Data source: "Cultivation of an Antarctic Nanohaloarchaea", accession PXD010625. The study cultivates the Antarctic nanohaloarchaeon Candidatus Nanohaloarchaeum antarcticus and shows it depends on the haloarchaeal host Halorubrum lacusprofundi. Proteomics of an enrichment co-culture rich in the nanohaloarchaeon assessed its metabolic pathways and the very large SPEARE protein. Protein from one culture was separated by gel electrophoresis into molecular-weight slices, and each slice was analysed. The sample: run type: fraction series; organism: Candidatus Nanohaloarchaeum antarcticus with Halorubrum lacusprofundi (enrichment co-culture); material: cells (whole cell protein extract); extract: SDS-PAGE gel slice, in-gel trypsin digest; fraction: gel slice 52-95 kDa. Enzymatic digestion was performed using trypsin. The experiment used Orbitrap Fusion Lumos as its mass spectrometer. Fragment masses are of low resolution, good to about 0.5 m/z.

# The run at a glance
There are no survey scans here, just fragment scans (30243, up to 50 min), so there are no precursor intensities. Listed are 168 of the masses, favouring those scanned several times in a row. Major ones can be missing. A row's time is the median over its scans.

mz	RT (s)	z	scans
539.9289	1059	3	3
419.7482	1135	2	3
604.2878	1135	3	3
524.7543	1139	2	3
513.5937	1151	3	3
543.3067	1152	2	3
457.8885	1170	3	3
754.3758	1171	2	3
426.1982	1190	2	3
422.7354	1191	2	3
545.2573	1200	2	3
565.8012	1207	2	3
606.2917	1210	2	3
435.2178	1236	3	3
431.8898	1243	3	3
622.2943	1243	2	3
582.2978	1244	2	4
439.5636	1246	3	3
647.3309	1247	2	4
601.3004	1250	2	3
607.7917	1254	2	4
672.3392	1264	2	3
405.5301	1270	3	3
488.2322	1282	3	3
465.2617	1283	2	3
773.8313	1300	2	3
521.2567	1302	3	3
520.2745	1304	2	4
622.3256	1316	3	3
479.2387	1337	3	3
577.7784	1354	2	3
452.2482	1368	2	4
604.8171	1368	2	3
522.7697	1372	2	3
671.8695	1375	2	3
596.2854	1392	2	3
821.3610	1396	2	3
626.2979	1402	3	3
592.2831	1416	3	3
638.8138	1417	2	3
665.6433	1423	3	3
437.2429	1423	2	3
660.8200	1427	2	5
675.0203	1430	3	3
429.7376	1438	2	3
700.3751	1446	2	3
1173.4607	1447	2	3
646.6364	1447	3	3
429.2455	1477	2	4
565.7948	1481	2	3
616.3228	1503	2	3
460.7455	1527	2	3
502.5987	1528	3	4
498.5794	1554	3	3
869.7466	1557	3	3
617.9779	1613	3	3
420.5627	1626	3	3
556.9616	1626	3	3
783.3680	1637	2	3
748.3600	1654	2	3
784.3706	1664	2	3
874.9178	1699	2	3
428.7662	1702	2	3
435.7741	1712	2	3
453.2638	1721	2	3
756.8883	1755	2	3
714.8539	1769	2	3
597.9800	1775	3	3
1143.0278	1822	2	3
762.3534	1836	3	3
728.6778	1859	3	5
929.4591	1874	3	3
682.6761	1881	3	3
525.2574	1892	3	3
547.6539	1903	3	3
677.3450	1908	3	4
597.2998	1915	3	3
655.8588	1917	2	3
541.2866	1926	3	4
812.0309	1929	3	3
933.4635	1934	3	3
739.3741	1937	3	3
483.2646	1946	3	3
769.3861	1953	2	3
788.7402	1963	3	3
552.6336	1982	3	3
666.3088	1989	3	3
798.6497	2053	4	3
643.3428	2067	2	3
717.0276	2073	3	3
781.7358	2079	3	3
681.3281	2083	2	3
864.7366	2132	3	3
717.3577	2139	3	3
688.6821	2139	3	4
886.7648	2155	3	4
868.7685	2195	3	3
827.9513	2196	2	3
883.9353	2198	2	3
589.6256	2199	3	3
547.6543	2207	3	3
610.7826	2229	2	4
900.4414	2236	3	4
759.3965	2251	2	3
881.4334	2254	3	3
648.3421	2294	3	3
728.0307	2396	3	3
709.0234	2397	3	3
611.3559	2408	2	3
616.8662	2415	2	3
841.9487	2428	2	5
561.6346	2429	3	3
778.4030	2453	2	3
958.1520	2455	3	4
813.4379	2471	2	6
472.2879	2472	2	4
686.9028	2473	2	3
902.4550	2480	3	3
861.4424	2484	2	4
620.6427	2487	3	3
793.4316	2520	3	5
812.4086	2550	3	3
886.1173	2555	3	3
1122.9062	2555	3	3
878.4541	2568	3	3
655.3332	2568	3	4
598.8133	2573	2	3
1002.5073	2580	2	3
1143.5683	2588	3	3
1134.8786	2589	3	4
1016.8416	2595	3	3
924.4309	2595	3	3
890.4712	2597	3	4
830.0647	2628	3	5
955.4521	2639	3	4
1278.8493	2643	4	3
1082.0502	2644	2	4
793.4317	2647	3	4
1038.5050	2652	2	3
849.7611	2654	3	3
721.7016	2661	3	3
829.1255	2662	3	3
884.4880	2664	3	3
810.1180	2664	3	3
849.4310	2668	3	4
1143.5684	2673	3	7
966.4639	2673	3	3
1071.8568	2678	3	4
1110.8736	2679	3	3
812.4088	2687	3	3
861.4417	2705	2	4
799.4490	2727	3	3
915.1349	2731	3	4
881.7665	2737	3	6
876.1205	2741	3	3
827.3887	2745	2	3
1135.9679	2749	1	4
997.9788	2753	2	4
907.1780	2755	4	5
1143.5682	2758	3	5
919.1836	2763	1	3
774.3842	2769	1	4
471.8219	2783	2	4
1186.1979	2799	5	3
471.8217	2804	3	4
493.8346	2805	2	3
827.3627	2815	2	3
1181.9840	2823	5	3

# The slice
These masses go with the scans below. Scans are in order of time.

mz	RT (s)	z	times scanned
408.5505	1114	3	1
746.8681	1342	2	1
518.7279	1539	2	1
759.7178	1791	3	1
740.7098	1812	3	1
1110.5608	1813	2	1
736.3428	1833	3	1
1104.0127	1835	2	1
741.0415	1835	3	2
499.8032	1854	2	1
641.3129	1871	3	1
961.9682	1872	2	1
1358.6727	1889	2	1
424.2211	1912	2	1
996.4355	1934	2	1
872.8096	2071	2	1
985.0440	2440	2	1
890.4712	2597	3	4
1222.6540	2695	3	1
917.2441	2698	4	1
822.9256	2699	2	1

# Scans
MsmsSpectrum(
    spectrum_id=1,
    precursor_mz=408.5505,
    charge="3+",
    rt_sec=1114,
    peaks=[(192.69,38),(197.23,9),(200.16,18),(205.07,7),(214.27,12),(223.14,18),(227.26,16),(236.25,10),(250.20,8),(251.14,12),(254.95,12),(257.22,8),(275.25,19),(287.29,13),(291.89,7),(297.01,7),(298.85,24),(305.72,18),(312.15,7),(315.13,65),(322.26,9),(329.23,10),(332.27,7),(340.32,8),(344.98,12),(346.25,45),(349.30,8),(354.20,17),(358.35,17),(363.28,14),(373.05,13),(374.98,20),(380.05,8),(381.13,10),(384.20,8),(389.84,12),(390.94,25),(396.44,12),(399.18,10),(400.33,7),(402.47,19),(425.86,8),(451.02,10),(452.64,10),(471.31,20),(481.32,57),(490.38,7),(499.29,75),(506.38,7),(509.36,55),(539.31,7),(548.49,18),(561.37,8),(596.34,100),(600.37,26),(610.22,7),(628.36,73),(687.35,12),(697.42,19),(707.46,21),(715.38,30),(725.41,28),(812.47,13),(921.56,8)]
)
Peaks accounted for: y2 +KK = 275.25, y3 +A = 346.25, y4 +Y = 509.36, y5 +S = 596.34, y5++ = 298.85, y6 +E = 725.41, y6++ = 363.28, y7 +S = 812.47, y10+++ +RTP = 389.84, b2 +GR = 214.27, b5 +TPS = 499.29, b5++ = 250.20, b6 +E = 628.36, b7 +S = 715.38, b7++ = 358.35, b10++ +YAK = 539.31, y2-H2O = 257.22, y3-NH3 = 329.23, b5-H2O = 481.32, b6-H2O++ = 305.72, b7-H2O++ = 349.30, a3 = 287.29, b3 or b6++ = 315.13
Possible peptides:
1) GRTPSESYAKK [0.99]

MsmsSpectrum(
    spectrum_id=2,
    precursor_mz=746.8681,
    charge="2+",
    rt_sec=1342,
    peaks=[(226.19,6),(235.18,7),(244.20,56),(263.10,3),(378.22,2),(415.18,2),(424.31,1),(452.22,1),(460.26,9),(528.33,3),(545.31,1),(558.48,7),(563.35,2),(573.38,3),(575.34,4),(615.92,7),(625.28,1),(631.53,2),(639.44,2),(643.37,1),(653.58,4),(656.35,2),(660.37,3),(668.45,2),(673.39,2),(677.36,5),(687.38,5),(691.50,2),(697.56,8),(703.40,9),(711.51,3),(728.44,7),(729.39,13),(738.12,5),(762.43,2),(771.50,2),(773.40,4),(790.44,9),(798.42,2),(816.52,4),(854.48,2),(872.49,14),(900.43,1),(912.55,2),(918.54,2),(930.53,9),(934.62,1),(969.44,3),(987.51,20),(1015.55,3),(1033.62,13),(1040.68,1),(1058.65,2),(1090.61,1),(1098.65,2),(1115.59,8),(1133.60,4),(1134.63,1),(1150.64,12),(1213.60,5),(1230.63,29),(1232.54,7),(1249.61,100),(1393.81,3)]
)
Peaks accounted for: y2 +PK = 244.20, y4 +TD = 460.26, y5 +D = 575.34, y6 +K = 703.40, y7 +I = 816.52, y8 +N = 930.53, y10 +GQ = 1115.59, y10++ = 558.48, y11 +D = 1230.63, y11++ = 615.92, y12 +Y = 1393.81, y12++ = 697.56, b2 +VY = 263.10, b3 +D = 378.22, b5 +GQ = 563.35, b6 +N = 677.36, b7 +I = 790.44, b8 +K = 918.54, b9 +D = 1033.62, b11 +TD = 1249.61, y2-H2O = 226.19, y8-H2O = 912.55, y10-NH3 = 1098.65, y11-NH3 = 1213.60, b5-H2O = 545.31, b6-NH3 = 660.37, b7-NH3 = 773.40, b9-H2O = 1015.55, b11-NH3 = 1232.54, a2 = 235.18, prec-H2O++ = 738.12
Possible peptides:
1) VYDGQNIKDTDPK [0.99]

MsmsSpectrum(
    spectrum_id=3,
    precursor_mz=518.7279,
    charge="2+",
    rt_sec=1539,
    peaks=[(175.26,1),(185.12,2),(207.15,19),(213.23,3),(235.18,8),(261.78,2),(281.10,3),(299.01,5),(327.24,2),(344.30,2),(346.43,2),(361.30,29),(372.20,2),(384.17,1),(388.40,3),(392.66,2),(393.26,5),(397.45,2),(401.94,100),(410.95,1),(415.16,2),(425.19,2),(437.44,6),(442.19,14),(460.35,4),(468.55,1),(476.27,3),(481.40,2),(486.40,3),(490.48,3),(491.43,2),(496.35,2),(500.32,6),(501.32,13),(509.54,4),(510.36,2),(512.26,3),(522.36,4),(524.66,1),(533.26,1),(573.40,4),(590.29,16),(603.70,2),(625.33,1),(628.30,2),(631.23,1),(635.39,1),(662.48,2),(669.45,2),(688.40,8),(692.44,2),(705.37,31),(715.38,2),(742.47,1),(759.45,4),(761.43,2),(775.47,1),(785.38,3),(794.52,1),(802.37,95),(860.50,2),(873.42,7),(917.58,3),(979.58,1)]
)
Peaks accounted for: y2 +WR = 361.30, y3 +D = 476.27, y4 +N = 590.29, y5 +D = 705.37, y6 +P = 802.37, y6++ = 401.94, y7 +A = 873.42, y7++ = 437.44, b2 +YA = 235.18, y5-NH3 = 688.40, y6-NH3 = 785.38, a2 = 207.15
Possible peptides:
1) YAPDNDWR [0.99]

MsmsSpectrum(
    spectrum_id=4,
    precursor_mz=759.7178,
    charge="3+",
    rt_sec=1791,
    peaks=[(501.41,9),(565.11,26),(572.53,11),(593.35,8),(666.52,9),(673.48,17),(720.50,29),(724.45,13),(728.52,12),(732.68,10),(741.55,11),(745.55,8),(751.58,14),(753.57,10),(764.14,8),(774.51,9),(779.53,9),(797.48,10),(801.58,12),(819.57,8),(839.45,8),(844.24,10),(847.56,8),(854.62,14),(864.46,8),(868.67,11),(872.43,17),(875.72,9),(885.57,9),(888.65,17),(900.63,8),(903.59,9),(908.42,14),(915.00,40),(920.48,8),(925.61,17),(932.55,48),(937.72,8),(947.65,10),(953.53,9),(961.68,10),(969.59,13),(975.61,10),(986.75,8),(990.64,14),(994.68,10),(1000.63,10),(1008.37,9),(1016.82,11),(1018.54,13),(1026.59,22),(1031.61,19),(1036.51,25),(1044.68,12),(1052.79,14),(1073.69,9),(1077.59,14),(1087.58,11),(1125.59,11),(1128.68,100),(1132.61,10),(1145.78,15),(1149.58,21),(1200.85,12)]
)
Peaks accounted for: y5 = 501.41, y6 +A = 572.53, y7 +T = 673.48, y9 +D[Carbamidomethyl]S = 932.55, y10 +V = 1031.61, y11 +P = 1128.68, y11++ = 565.11, b5 = 593.35, b8 +EGE = 908.42, b9 +Q = 1036.51, b10 +L = 1149.58, b19++ = 1016.82, b9-H2O = 1018.54
Possible peptides:
1) ATKEYEGEQLPVD[Carbamidomethyl]STALAAAR [0.70]

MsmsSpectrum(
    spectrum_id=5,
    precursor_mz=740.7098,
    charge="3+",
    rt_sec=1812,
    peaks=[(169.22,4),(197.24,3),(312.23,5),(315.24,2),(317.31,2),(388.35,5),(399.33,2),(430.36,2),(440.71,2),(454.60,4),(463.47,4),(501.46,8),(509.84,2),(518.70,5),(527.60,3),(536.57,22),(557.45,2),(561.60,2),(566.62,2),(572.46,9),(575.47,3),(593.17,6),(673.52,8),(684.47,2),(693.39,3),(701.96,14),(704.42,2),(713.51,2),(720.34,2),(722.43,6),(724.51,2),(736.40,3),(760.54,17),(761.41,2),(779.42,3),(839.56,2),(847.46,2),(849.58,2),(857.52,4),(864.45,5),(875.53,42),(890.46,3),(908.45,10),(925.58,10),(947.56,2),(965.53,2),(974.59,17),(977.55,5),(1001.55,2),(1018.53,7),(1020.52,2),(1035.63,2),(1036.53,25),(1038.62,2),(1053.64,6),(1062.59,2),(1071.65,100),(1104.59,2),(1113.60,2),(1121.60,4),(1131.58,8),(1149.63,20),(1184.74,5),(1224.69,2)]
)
Peaks accounted for: y3 +AAR = 317.31, y4 +A = 388.35, y5 +L = 501.46, y6 +A = 572.46, y8 +ST = 760.54, y9 +D = 875.53, y10 +V = 974.59, y11 +P = 1071.65, y11++ = 536.57, y12 +L = 1184.74, b6 = 722.43, b7 +G = 779.42, b8 +E = 908.45, b9 +Q = 1036.53, b10 +L = 1149.63, y9-H2O = 857.52, y11-H2O = 1053.64, b6-H2O = 704.42, b8-H2O = 890.46, b9-H2O = 1018.53, b10-H2O = 1131.58
Possible peptides:
1) ATKEYEGEQLPVDSTALAAAR [0.99]

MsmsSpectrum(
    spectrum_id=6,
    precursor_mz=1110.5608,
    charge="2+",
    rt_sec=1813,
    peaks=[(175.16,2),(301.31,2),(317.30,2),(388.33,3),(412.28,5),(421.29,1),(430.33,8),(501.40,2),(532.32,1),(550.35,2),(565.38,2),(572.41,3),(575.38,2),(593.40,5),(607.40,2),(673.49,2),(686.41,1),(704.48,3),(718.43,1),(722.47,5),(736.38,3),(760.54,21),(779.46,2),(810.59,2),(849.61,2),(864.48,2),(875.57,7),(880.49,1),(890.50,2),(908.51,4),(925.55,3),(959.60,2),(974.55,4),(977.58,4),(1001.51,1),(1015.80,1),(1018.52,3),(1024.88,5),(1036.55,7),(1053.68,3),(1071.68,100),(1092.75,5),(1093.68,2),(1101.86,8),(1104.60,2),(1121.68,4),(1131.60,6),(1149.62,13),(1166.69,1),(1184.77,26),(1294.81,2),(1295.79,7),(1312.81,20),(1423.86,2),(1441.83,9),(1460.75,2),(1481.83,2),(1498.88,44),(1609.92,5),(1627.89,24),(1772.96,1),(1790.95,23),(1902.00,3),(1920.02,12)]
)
The same neutral mass as scan 5, in a different charge state and at about the same time. The peaks in common include scan 5's y4, y5, y6, y8, y9, y10, y11 and y12.
Peaks accounted for: y1 +R = 175.16, y3 +AA = 317.30, y4 +A = 388.33, y5 +L = 501.40, y6 +A = 572.41, y7 +T = 673.49, y8 +S = 760.54, y9 +D = 875.57, y10 +V = 974.55, y11 +P = 1071.68, y12 +L = 1184.77, y13 +Q = 1312.81, y14 +E = 1441.83, y15 +G = 1498.88, y16 +E = 1627.89, y17 +Y = 1790.95, y18 +E = 1920.02, y19++ +K = 1024.88, b3 +ATK = 301.31, b4 +E = 430.33, b5 +Y = 593.40, b6 +E = 722.47, b7 +G = 779.46, b8 +E = 908.51, b9 +Q = 1036.55, b10 +L = 1149.62, b13 +PVD = 1460.75, y11-H2O = 1053.68, y12-H2O = 1166.69, y13-H2O = 1294.81, y13-NH3 = 1295.79, y14-H2O = 1423.86, y15-NH3 = 1481.83, y16-H2O = 1609.92, y17-H2O = 1772.96, y18-H2O = 1902.00, b4-H2O = 412.28, b5-H2O = 575.38, b6-H2O = 704.48, b8-H2O = 890.50, b9-H2O = 1018.52, b10-H2O = 1131.60, a5 = 565.38, a10 = 1121.68, prec-H2O++ = 1101.86
Possible peptides:
1) ATKEYEGEQLPVDSTALAAAR [0.99]

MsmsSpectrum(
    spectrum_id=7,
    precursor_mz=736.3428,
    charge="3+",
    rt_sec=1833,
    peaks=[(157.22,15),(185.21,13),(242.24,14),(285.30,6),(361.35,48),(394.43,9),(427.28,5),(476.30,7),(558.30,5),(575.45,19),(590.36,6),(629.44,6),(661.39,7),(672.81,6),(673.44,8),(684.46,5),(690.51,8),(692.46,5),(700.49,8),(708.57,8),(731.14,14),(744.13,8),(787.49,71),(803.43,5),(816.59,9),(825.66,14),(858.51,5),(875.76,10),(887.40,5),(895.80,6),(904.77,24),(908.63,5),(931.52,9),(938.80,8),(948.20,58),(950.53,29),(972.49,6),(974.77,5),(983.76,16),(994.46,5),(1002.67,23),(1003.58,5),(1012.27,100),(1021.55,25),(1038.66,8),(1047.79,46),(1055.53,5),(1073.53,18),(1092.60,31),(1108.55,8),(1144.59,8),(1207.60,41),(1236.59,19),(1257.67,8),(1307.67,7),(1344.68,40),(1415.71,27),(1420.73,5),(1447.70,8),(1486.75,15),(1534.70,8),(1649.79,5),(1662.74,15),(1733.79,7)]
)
Peaks accounted for: y2 +WR = 361.35, y3 +D = 476.30, y4 +V = 575.45, y5 +D = 690.51, y6 +P = 787.49, y6++ = 394.43, y7 +Y = 950.53, y8 +A = 1021.55, y9 +A = 1092.60, y10 +D = 1207.60, y11 +H = 1344.68, y11++ = 672.81, y12 +A = 1415.71, y12++ = 708.57, y13 +A = 1486.75, y13++ = 744.13, y14 +Y = 1649.79, y14++ = 825.66, y15++ +T = 875.76, y16++ +G = 904.77, y17++ +S = 948.20, y18++ +A = 983.76, y19++ +G = 1012.27, y20++ +A = 1047.79, b2 +LA = 185.21, b3 +G = 242.24, b14 = 1257.67, b14++ = 629.44, b15 +Y = 1420.73, y14-H2O++ = 816.59, y15-NH3 = 1733.79, y20-H2O++ = 1038.66, a4 = 285.30, a2 or y1-H2O = 157.22
Possible peptides:
1) LAGASGTYAAHDAAYPDVDWR [0.99]

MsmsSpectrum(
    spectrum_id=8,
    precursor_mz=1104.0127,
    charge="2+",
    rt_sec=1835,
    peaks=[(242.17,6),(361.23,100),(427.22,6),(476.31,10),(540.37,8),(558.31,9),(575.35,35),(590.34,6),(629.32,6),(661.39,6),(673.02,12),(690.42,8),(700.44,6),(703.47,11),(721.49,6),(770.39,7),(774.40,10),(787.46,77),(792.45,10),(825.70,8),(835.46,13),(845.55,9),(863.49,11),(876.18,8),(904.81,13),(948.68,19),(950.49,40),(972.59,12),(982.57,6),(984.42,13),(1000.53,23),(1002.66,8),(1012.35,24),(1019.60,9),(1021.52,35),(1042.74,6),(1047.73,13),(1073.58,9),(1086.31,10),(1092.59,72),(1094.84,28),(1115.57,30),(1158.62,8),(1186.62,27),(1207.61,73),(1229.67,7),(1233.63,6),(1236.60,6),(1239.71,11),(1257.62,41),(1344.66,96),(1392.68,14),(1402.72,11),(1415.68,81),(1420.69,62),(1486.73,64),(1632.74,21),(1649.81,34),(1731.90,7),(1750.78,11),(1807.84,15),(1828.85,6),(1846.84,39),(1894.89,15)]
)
Same neutral mass as scan 7, in a different charge state and at about the same time. Recurring here: that scan's y12, y13, y14, y14++, y15++, y16++, y19++ and y20++.
Peaks accounted for: y2 +WR = 361.23, y3 +D = 476.31, y4 +V = 575.35, y5 +D = 690.42, y6 +P = 787.46, y7 +Y = 950.49, y8 +A = 1021.52, y9 +A = 1092.59, y10 +D = 1207.61, y11 +H = 1344.66, y11++ = 673.02, y12 +A = 1415.68, y13 +A = 1486.73, y14 +Y = 1649.81, y14++ = 825.70, y15 +T = 1750.78, y15++ = 876.18, y16 +G = 1807.84, y16++ = 904.81, y17 +S = 1894.89, y19++ +GA = 1012.35, y20++ +A = 1047.73, b3 +LAG = 242.17, b7 = 558.31, b8 +Y = 721.49, b9 +A = 792.45, b10 +A = 863.49, b11 +H = 1000.53, b12 +D = 1115.57, b13 +A = 1186.62, b14 +A = 1257.62, b14++ = 629.32, b15 +Y = 1420.69, b17 +PD = 1632.74, b18 +V = 1731.90, b19 +D = 1846.84, y6-NH3 = 770.39, b7-H2O = 540.37, b8-H2O = 703.47, b9-H2O = 774.40, b10-H2O = 845.55, b11-H2O = 982.57, b14-H2O = 1239.71, b15-H2O = 1402.72, b19-H2O = 1828.85, a10 = 835.46, a11 = 972.59, a13 = 1158.62, a14 = 1229.67, a15 = 1392.68, prec-H2O++ = 1094.84
Possible peptides:
1) LAGASGTYAAHDAAYPDVDWR [0.99]

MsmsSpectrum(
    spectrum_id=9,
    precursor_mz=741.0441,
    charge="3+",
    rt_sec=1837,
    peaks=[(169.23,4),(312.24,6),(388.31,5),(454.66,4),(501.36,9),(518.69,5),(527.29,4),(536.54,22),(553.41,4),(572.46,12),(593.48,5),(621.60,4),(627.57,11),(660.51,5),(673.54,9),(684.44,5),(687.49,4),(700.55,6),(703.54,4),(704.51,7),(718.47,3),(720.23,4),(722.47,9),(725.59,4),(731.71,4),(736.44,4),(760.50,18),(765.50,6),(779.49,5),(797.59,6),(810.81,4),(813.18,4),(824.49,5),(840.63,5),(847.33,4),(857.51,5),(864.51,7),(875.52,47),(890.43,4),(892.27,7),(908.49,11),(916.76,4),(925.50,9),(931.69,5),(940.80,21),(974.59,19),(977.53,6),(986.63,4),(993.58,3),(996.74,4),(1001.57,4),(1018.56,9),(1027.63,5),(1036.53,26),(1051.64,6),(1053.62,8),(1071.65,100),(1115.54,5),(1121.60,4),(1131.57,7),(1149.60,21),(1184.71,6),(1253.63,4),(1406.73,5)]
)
Peaks accounted for: y4 = 388.31, y5 +L = 501.36, y6 +A = 572.46, y8 +ST = 760.50, y9 +D = 875.52, y10 +V = 974.59, y11 +P = 1071.65, y11++ = 536.54, y12 +L = 1184.71, b6 = 722.47, b7 +G = 779.49, b8 +E = 908.49, b9 +Q = 1036.53, b10 +L = 1149.60, y9-H2O = 857.51, y11-H2O = 1053.62, b8-H2O = 890.43, b9-H2O = 1018.56, b10-H2O = 1131.57, y7 or b12++ = 673.54
Possible peptides:
1) ATKEYEGEQLPVDSTALAAAR as its M+1 isotope [0.99]

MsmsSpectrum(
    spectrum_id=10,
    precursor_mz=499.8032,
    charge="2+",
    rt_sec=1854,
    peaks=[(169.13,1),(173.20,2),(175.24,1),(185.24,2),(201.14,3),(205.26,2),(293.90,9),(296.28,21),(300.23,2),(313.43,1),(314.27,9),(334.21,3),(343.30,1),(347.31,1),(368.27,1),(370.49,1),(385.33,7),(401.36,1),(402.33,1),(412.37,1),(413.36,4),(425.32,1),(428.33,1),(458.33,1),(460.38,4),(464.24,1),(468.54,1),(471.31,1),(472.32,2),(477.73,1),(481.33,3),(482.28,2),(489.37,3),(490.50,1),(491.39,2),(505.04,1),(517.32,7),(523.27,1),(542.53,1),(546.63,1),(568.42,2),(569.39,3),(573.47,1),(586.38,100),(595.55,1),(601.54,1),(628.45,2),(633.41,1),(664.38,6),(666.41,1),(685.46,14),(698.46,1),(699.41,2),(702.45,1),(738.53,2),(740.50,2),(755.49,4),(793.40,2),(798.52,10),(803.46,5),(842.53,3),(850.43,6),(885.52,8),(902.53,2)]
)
Peaks accounted for: y5 = 489.37, y6 +P = 586.38, y6++ = 293.90, y7 +V = 685.46, y8 +L = 798.52, y9 +S = 885.52, b2 +LS = 201.14, b3 +L = 314.27, b4 +V = 413.36, y7-H2O++ = 334.21, b3-H2O = 296.28, y5 13C = 490.50
Possible peptides:
1) LSLVPSGAVR [0.99]

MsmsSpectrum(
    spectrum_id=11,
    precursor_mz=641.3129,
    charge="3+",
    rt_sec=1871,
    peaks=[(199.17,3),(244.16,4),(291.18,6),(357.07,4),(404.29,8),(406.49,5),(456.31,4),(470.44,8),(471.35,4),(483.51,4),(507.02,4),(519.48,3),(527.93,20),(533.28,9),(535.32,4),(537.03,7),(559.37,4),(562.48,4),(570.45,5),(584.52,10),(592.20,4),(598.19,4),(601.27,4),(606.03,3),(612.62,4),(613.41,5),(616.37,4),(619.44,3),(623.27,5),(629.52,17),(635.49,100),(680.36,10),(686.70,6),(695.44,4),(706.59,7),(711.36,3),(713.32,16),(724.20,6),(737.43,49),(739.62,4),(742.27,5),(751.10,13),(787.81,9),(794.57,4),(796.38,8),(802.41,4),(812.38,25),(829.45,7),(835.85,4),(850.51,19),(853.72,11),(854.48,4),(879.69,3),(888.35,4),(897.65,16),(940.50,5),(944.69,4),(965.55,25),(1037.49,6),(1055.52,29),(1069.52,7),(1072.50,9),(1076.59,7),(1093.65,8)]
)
Peaks accounted for: y3 +GSK = 291.18, y4 +L = 404.29, y5 +E = 533.28, y6 +F = 680.36, y7 +G = 737.43, y8 +L = 850.51, y9 +D = 965.55, y9++ = 483.51, y10 +Q = 1093.65, y13++ +REV = 739.62, y14++ +N = 796.38, y15++ +D = 853.72, y16++ +S = 897.65, b5 = 601.27, b7 +EV = 829.45, b9 +QD = 1072.50, b12++ +LGF = 695.44, y10-NH3 = 1076.59, b2-NH3 = 199.17, b6-NH3 = 713.32, b7-NH3 = 812.38, b8-NH3 = 940.50, b8-H2O++ = 470.44, b9-NH3 = 1055.52, b9-H2O++ = 527.93, b10-H2O++ = 584.52, b13-H2O++ = 751.10, prec-H2O+++ = 635.49
Possible peptides:
1) QSDNREVQDLGFELGSK [0.99]

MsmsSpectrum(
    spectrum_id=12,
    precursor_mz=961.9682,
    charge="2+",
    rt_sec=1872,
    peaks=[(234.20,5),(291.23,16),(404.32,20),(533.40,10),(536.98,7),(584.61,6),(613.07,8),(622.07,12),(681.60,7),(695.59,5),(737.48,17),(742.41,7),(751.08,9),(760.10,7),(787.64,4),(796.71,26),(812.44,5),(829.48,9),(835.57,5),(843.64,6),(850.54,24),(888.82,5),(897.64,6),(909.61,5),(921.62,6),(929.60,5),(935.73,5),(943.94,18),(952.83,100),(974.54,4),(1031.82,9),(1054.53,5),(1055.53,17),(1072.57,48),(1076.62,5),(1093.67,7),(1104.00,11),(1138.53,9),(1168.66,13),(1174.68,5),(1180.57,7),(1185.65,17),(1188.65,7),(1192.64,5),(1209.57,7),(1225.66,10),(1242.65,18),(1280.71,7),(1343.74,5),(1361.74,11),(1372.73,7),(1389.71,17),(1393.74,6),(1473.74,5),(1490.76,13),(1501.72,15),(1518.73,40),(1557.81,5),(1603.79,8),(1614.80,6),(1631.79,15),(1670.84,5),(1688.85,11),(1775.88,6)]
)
Peaks accounted for: y2 +SK = 234.20, y3 +G = 291.23, y4 +L = 404.32, y5 +E = 533.40, y7 +GF = 737.48, y8 +L = 850.54, y10 +QD = 1093.67, y11 +V = 1192.64, y14++ +NRE = 796.71, y16++ +SD = 897.64, b7 = 829.48, b9 +QD = 1072.57, b10 +L = 1185.65, b11 +G = 1242.65, b11++ = 622.07, b12 +F = 1389.71, b13 +E = 1518.73, b14 +L = 1631.79, b15 +G = 1688.85, y10-NH3 = 1076.62, y11-H2O = 1174.68, y14-H2O++ = 787.64, b7-NH3 = 812.44, b9-H2O = 1054.53, b9-NH3 = 1055.53, b10-NH3 = 1168.66, b11-NH3 = 1225.66, b12-NH3 = 1372.73, b13-NH3 = 1501.72, b13-H2O++ = 751.08, b14-NH3 = 1614.80, b15-H2O = 1670.84, a8 = 929.60, a12 = 1361.74, a13 = 1490.76, a14 = 1603.79, prec-H2O++ = 952.83
Possible peptides:
1) QSDNREVQDLGFELGSK as its M+1 isotope [0.99]

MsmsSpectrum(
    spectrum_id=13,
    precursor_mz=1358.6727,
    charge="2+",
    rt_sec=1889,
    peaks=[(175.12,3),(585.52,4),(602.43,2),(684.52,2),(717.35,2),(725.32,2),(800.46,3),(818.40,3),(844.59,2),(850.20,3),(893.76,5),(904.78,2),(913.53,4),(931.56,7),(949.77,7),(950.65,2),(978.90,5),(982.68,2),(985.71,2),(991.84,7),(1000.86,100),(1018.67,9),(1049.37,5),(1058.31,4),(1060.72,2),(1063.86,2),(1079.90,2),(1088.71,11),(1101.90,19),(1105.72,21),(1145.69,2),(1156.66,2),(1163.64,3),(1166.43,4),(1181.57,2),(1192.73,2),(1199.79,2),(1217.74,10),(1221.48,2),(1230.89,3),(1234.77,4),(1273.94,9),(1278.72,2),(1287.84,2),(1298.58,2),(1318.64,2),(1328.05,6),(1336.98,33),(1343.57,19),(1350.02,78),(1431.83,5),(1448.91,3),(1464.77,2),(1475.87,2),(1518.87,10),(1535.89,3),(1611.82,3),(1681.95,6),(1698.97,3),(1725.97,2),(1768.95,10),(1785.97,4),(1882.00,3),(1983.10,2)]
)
Peaks accounted for: y1 +R = 175.12, y9 = 1018.67, y10 +S = 1105.72, y11 +E = 1234.77, y13 +TI = 1448.91, y14 +S = 1535.89, y15++ +Y = 850.20, y16 +S = 1785.97, y16++ = 893.76, y18++ +TL = 1000.86, y19++ +D = 1058.31, y20++ +S = 1101.90, y21++ +E = 1166.43, y23++ +SQ = 1273.94, b7 = 717.35, b8 +T = 818.40, b9 +L = 931.56, b15 = 1611.82, y6-NH3 = 684.52, y10-NH3 = 1088.71, y11-NH3 = 1217.74, y13-NH3 = 1431.83, y14-NH3 = 1518.87, y16-NH3 = 1768.95, y17-NH3 = 1882.00, y18-NH3 = 1983.10, b8-H2O = 800.46, b9-H2O = 913.53, b11-H2O = 1163.64, b14-H2O = 1464.77, prec-H2O++ = 1350.02
Possible peptides:
1) AVSQESDTLSYSTIESPGYVGTIRR [0.99]

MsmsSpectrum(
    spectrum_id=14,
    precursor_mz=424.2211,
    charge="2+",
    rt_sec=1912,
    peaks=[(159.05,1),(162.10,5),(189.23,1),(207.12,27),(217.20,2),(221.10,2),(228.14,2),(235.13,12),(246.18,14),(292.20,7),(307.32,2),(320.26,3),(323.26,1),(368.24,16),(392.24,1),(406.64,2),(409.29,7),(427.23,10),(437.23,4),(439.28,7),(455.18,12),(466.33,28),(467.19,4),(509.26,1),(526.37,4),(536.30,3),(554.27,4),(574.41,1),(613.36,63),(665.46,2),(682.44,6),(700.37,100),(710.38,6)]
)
Peaks accounted for: y2 +VK = 246.18, y3 +Y = 409.29, y4 +G = 466.33, y5 +F = 613.36, y6 +S = 700.37, b2 +FS = 235.13, b4 +FG = 439.28, y6-H2O = 682.44, a2 = 207.12, y4 13C = 467.19
Possible peptides:
1) FSFGYVK [0.99]

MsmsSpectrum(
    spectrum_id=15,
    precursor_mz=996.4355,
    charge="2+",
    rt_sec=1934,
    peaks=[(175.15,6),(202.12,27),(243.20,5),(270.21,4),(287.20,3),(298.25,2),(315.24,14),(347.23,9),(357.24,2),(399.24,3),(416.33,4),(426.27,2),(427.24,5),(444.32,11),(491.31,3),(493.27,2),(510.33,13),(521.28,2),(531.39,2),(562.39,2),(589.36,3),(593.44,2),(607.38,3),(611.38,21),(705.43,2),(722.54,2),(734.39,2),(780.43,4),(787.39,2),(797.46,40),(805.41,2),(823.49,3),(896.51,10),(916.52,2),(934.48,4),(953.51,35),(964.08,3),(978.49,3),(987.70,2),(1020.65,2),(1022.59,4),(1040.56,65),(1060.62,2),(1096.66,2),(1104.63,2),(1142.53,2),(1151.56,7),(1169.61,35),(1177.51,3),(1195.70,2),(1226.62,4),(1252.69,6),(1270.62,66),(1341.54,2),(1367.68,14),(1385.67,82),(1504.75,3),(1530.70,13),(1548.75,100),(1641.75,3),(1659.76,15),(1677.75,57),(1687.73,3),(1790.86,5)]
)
Peaks accounted for: y1 +R = 175.15, y3 +GD = 347.23, y4 +Y = 510.33, y5 +T = 611.38, y6 +W = 797.46, y7 +V = 896.51, y8 +G = 953.51, y9 +S = 1040.56, y10 +E = 1169.61, y11 +T = 1270.62, y12 +D = 1385.67, y13 +Y = 1548.75, y14 +E = 1677.75, y15 +I = 1790.86, b2 +SN = 202.12, b3 +I = 315.24, b4 +E = 444.32, b5 +Y = 607.38, b7 +DT = 823.49, b10 +ESG = 1096.66, b11 +V = 1195.70, y4-NH3 = 493.27, y5-H2O = 593.44, y6-NH3 = 780.43, y10-H2O = 1151.56, y11-H2O = 1252.69, y12-H2O = 1367.68, y13-H2O = 1530.70, y14-H2O = 1659.76, b3-NH3 = 298.25, b4-H2O = 426.27, b4-NH3 = 427.24, b5-H2O = 589.36, b6-NH3 = 705.43, b7-H2O = 805.41, b8-H2O = 934.48, b11-H2O = 1177.51, a3 = 287.20, a4 = 416.33, prec-H2O++ = 987.70
Possible peptides:
1) SNIEYDTESGVWTYGDR [0.99]

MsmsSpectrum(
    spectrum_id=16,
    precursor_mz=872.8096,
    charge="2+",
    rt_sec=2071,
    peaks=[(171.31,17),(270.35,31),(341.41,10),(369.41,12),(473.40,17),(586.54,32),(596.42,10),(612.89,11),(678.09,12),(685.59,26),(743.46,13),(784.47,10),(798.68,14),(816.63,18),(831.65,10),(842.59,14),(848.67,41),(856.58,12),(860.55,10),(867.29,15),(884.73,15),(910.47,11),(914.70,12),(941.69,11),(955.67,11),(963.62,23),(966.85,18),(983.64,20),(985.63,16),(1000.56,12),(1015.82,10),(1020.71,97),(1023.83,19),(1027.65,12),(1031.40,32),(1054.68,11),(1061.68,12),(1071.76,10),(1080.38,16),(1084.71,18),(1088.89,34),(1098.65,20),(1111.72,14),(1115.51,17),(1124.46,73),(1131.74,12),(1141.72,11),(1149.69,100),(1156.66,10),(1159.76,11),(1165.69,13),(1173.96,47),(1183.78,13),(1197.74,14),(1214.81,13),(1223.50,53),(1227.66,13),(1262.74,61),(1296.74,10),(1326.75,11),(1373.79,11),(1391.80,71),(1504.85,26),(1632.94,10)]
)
Peaks accounted for: no assignments
Possible peptides: none found

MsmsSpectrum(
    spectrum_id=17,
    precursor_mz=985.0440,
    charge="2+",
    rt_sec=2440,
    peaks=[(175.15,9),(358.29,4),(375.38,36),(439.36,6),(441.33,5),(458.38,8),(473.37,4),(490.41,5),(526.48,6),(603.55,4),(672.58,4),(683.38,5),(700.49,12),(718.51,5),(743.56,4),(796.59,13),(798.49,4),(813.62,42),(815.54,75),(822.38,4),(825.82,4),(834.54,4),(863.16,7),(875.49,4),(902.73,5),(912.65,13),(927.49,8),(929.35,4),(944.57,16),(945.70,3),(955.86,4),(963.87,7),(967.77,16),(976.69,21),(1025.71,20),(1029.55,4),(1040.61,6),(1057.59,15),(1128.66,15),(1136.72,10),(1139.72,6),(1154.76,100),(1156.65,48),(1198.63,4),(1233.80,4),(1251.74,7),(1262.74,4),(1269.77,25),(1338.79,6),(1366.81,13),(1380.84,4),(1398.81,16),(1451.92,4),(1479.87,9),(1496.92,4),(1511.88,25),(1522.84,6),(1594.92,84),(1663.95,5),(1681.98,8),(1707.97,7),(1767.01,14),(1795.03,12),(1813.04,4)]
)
Peaks accounted for: no assignments
Possible peptides: unassigned

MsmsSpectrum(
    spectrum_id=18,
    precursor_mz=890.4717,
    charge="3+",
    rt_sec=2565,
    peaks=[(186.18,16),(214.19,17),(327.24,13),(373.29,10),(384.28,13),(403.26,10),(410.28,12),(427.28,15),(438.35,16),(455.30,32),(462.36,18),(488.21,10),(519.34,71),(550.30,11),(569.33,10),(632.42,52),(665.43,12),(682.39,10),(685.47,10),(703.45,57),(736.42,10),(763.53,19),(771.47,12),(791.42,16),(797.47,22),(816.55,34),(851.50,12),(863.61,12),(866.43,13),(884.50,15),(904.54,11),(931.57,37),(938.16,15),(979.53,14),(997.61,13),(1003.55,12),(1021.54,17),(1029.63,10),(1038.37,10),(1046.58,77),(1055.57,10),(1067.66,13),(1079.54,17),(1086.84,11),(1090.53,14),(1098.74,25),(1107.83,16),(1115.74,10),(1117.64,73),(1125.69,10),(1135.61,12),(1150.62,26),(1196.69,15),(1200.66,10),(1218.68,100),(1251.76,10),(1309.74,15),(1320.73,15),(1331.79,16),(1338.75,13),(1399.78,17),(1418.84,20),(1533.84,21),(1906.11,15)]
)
Peaks accounted for: no assignments
Possible peptides: no reliable match

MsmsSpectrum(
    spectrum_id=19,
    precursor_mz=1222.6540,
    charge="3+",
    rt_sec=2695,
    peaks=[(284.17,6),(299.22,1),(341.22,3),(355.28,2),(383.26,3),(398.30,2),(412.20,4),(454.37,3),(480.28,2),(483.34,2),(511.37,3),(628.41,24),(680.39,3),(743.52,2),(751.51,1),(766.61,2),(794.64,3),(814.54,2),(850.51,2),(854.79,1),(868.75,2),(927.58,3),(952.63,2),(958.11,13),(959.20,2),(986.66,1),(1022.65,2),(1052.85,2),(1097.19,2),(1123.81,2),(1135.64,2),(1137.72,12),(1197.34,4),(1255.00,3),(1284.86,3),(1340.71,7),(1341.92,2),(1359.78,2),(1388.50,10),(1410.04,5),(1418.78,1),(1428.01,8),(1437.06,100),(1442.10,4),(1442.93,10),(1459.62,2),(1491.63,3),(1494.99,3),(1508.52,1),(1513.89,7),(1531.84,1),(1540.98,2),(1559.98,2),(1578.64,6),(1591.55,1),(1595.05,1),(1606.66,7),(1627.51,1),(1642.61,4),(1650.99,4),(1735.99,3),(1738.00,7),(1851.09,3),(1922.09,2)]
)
Peaks accounted for: y6 = 628.41, y8 +AD = 814.54, y9 +L = 927.58, y11 +PI = 1137.72, y12 +F = 1284.86, y14 +TG = 1442.93, y15 +A = 1513.89, y16 +H = 1650.99, y17 +S = 1738.00, y18 +L = 1851.09, y19 +A = 1922.09, y24++ = 1197.34, y25++ +D = 1255.00, y28++ +PGL = 1388.50, y29++ +P = 1437.06, y29+++ = 958.11, y32++ +PAD = 1578.64, y34++ +AG = 1642.61, b3 +GLI = 284.17, b4 +V = 383.26, b5 +A = 454.37, b6 +G = 511.37, b9 +PAD = 794.64, a4 = 355.28
Possible peptides:
1) GLIVAGPADPPGLDAEAVTALSHATGFPILADPLSGVR [0.99]

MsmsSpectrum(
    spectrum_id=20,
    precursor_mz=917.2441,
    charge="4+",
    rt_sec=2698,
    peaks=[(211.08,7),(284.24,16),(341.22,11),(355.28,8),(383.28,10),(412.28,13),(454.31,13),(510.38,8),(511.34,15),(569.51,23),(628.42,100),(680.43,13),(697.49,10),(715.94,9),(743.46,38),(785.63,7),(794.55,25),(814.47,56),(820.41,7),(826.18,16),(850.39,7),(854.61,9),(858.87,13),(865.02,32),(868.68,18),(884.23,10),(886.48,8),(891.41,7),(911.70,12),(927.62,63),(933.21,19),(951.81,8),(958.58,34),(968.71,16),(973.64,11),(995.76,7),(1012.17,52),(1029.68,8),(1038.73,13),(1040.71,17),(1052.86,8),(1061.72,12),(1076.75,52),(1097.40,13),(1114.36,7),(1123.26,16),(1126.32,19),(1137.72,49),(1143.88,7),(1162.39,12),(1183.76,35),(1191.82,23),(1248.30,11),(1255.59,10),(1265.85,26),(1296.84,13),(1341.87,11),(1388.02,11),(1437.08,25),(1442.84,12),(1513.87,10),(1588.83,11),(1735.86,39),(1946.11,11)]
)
Same neutral mass as scan 19, at another charge and at about the same time. Recurring here: scan 19's y6, y8, y9, y11, y14, y15, y29++ and y29+++.
Peaks accounted for: y6 = 628.42, y7 +D = 743.46, y8 +A = 814.47, y9 +L = 927.62, y10 +I = 1040.71, y11 +P = 1137.72, y11++ = 569.51, y13 +GF = 1341.87, y14 +T = 1442.84, y15 +A = 1513.87, y16++ +H = 826.18, y20++ = 1012.17, y21++ +V = 1061.72, y22++ +A = 1097.40, y29++ = 1437.08, y29+++ = 958.58, b3 +GLI = 284.24, b4 +V = 383.28, b5 +A = 454.31, b6 +G = 511.34, b9 +PAD = 794.55, b10 +P = 891.41, b26++ = 1191.82, a4 = 355.28, y32+++ or y21-H2O++ = 1052.86
Possible peptides:
1) GLIVAGPADPPGLDAEAVTALSHATGFPILADPLSGVR [0.99]

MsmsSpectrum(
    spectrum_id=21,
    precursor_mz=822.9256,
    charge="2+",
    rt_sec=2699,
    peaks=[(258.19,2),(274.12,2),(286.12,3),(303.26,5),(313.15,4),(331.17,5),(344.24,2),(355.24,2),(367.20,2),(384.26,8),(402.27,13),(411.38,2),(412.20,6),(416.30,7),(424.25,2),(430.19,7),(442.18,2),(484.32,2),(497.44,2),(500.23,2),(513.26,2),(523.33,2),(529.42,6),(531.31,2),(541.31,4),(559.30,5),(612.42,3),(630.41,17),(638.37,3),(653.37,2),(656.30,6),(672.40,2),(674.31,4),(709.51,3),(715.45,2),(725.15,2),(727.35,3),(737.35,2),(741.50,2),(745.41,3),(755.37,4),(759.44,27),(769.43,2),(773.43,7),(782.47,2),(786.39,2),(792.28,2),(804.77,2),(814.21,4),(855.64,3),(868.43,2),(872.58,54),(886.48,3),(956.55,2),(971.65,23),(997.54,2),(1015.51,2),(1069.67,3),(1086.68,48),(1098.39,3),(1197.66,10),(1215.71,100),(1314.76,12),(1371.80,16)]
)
Peaks accounted for: no assignments
Possible peptides: none found

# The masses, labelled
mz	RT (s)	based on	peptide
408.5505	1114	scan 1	GRTPSESYAKK
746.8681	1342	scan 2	VYDGQNIKDTDPK
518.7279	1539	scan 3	YAPDNDWR
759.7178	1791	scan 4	ATKEYEGEQLPVD[Carbamidomethyl]STALAAAR (uncertain)
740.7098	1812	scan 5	ATKEYEGEQLPVDSTALAAAR
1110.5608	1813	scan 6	ATKEYEGEQLPVDSTALAAAR
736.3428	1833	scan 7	LAGASGTYAAHDAAYPDVDWR
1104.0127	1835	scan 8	LAGASGTYAAHDAAYPDVDWR
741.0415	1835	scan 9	ATKEYEGEQLPVDSTALAAAR as its M+1 isotope
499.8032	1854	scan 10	LSLVPSGAVR
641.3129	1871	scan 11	QSDNREVQDLGFELGSK
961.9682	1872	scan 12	QSDNREVQDLGFELGSK as its M+1 isotope
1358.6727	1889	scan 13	AVSQESDTLSYSTIESPGYVGTIRR
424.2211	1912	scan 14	FSFGYVK
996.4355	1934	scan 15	SNIEYDTESGVWTYGDR
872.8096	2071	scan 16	unknown
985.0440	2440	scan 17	unknown
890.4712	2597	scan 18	unknown
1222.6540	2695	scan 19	GLIVAGPADPPGLDAEAVTALSHATGFPILADPLSGVR
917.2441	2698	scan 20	GLIVAGPADPPGLDAEAVTALSHATGFPILADPLSGVR
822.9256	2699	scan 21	unknown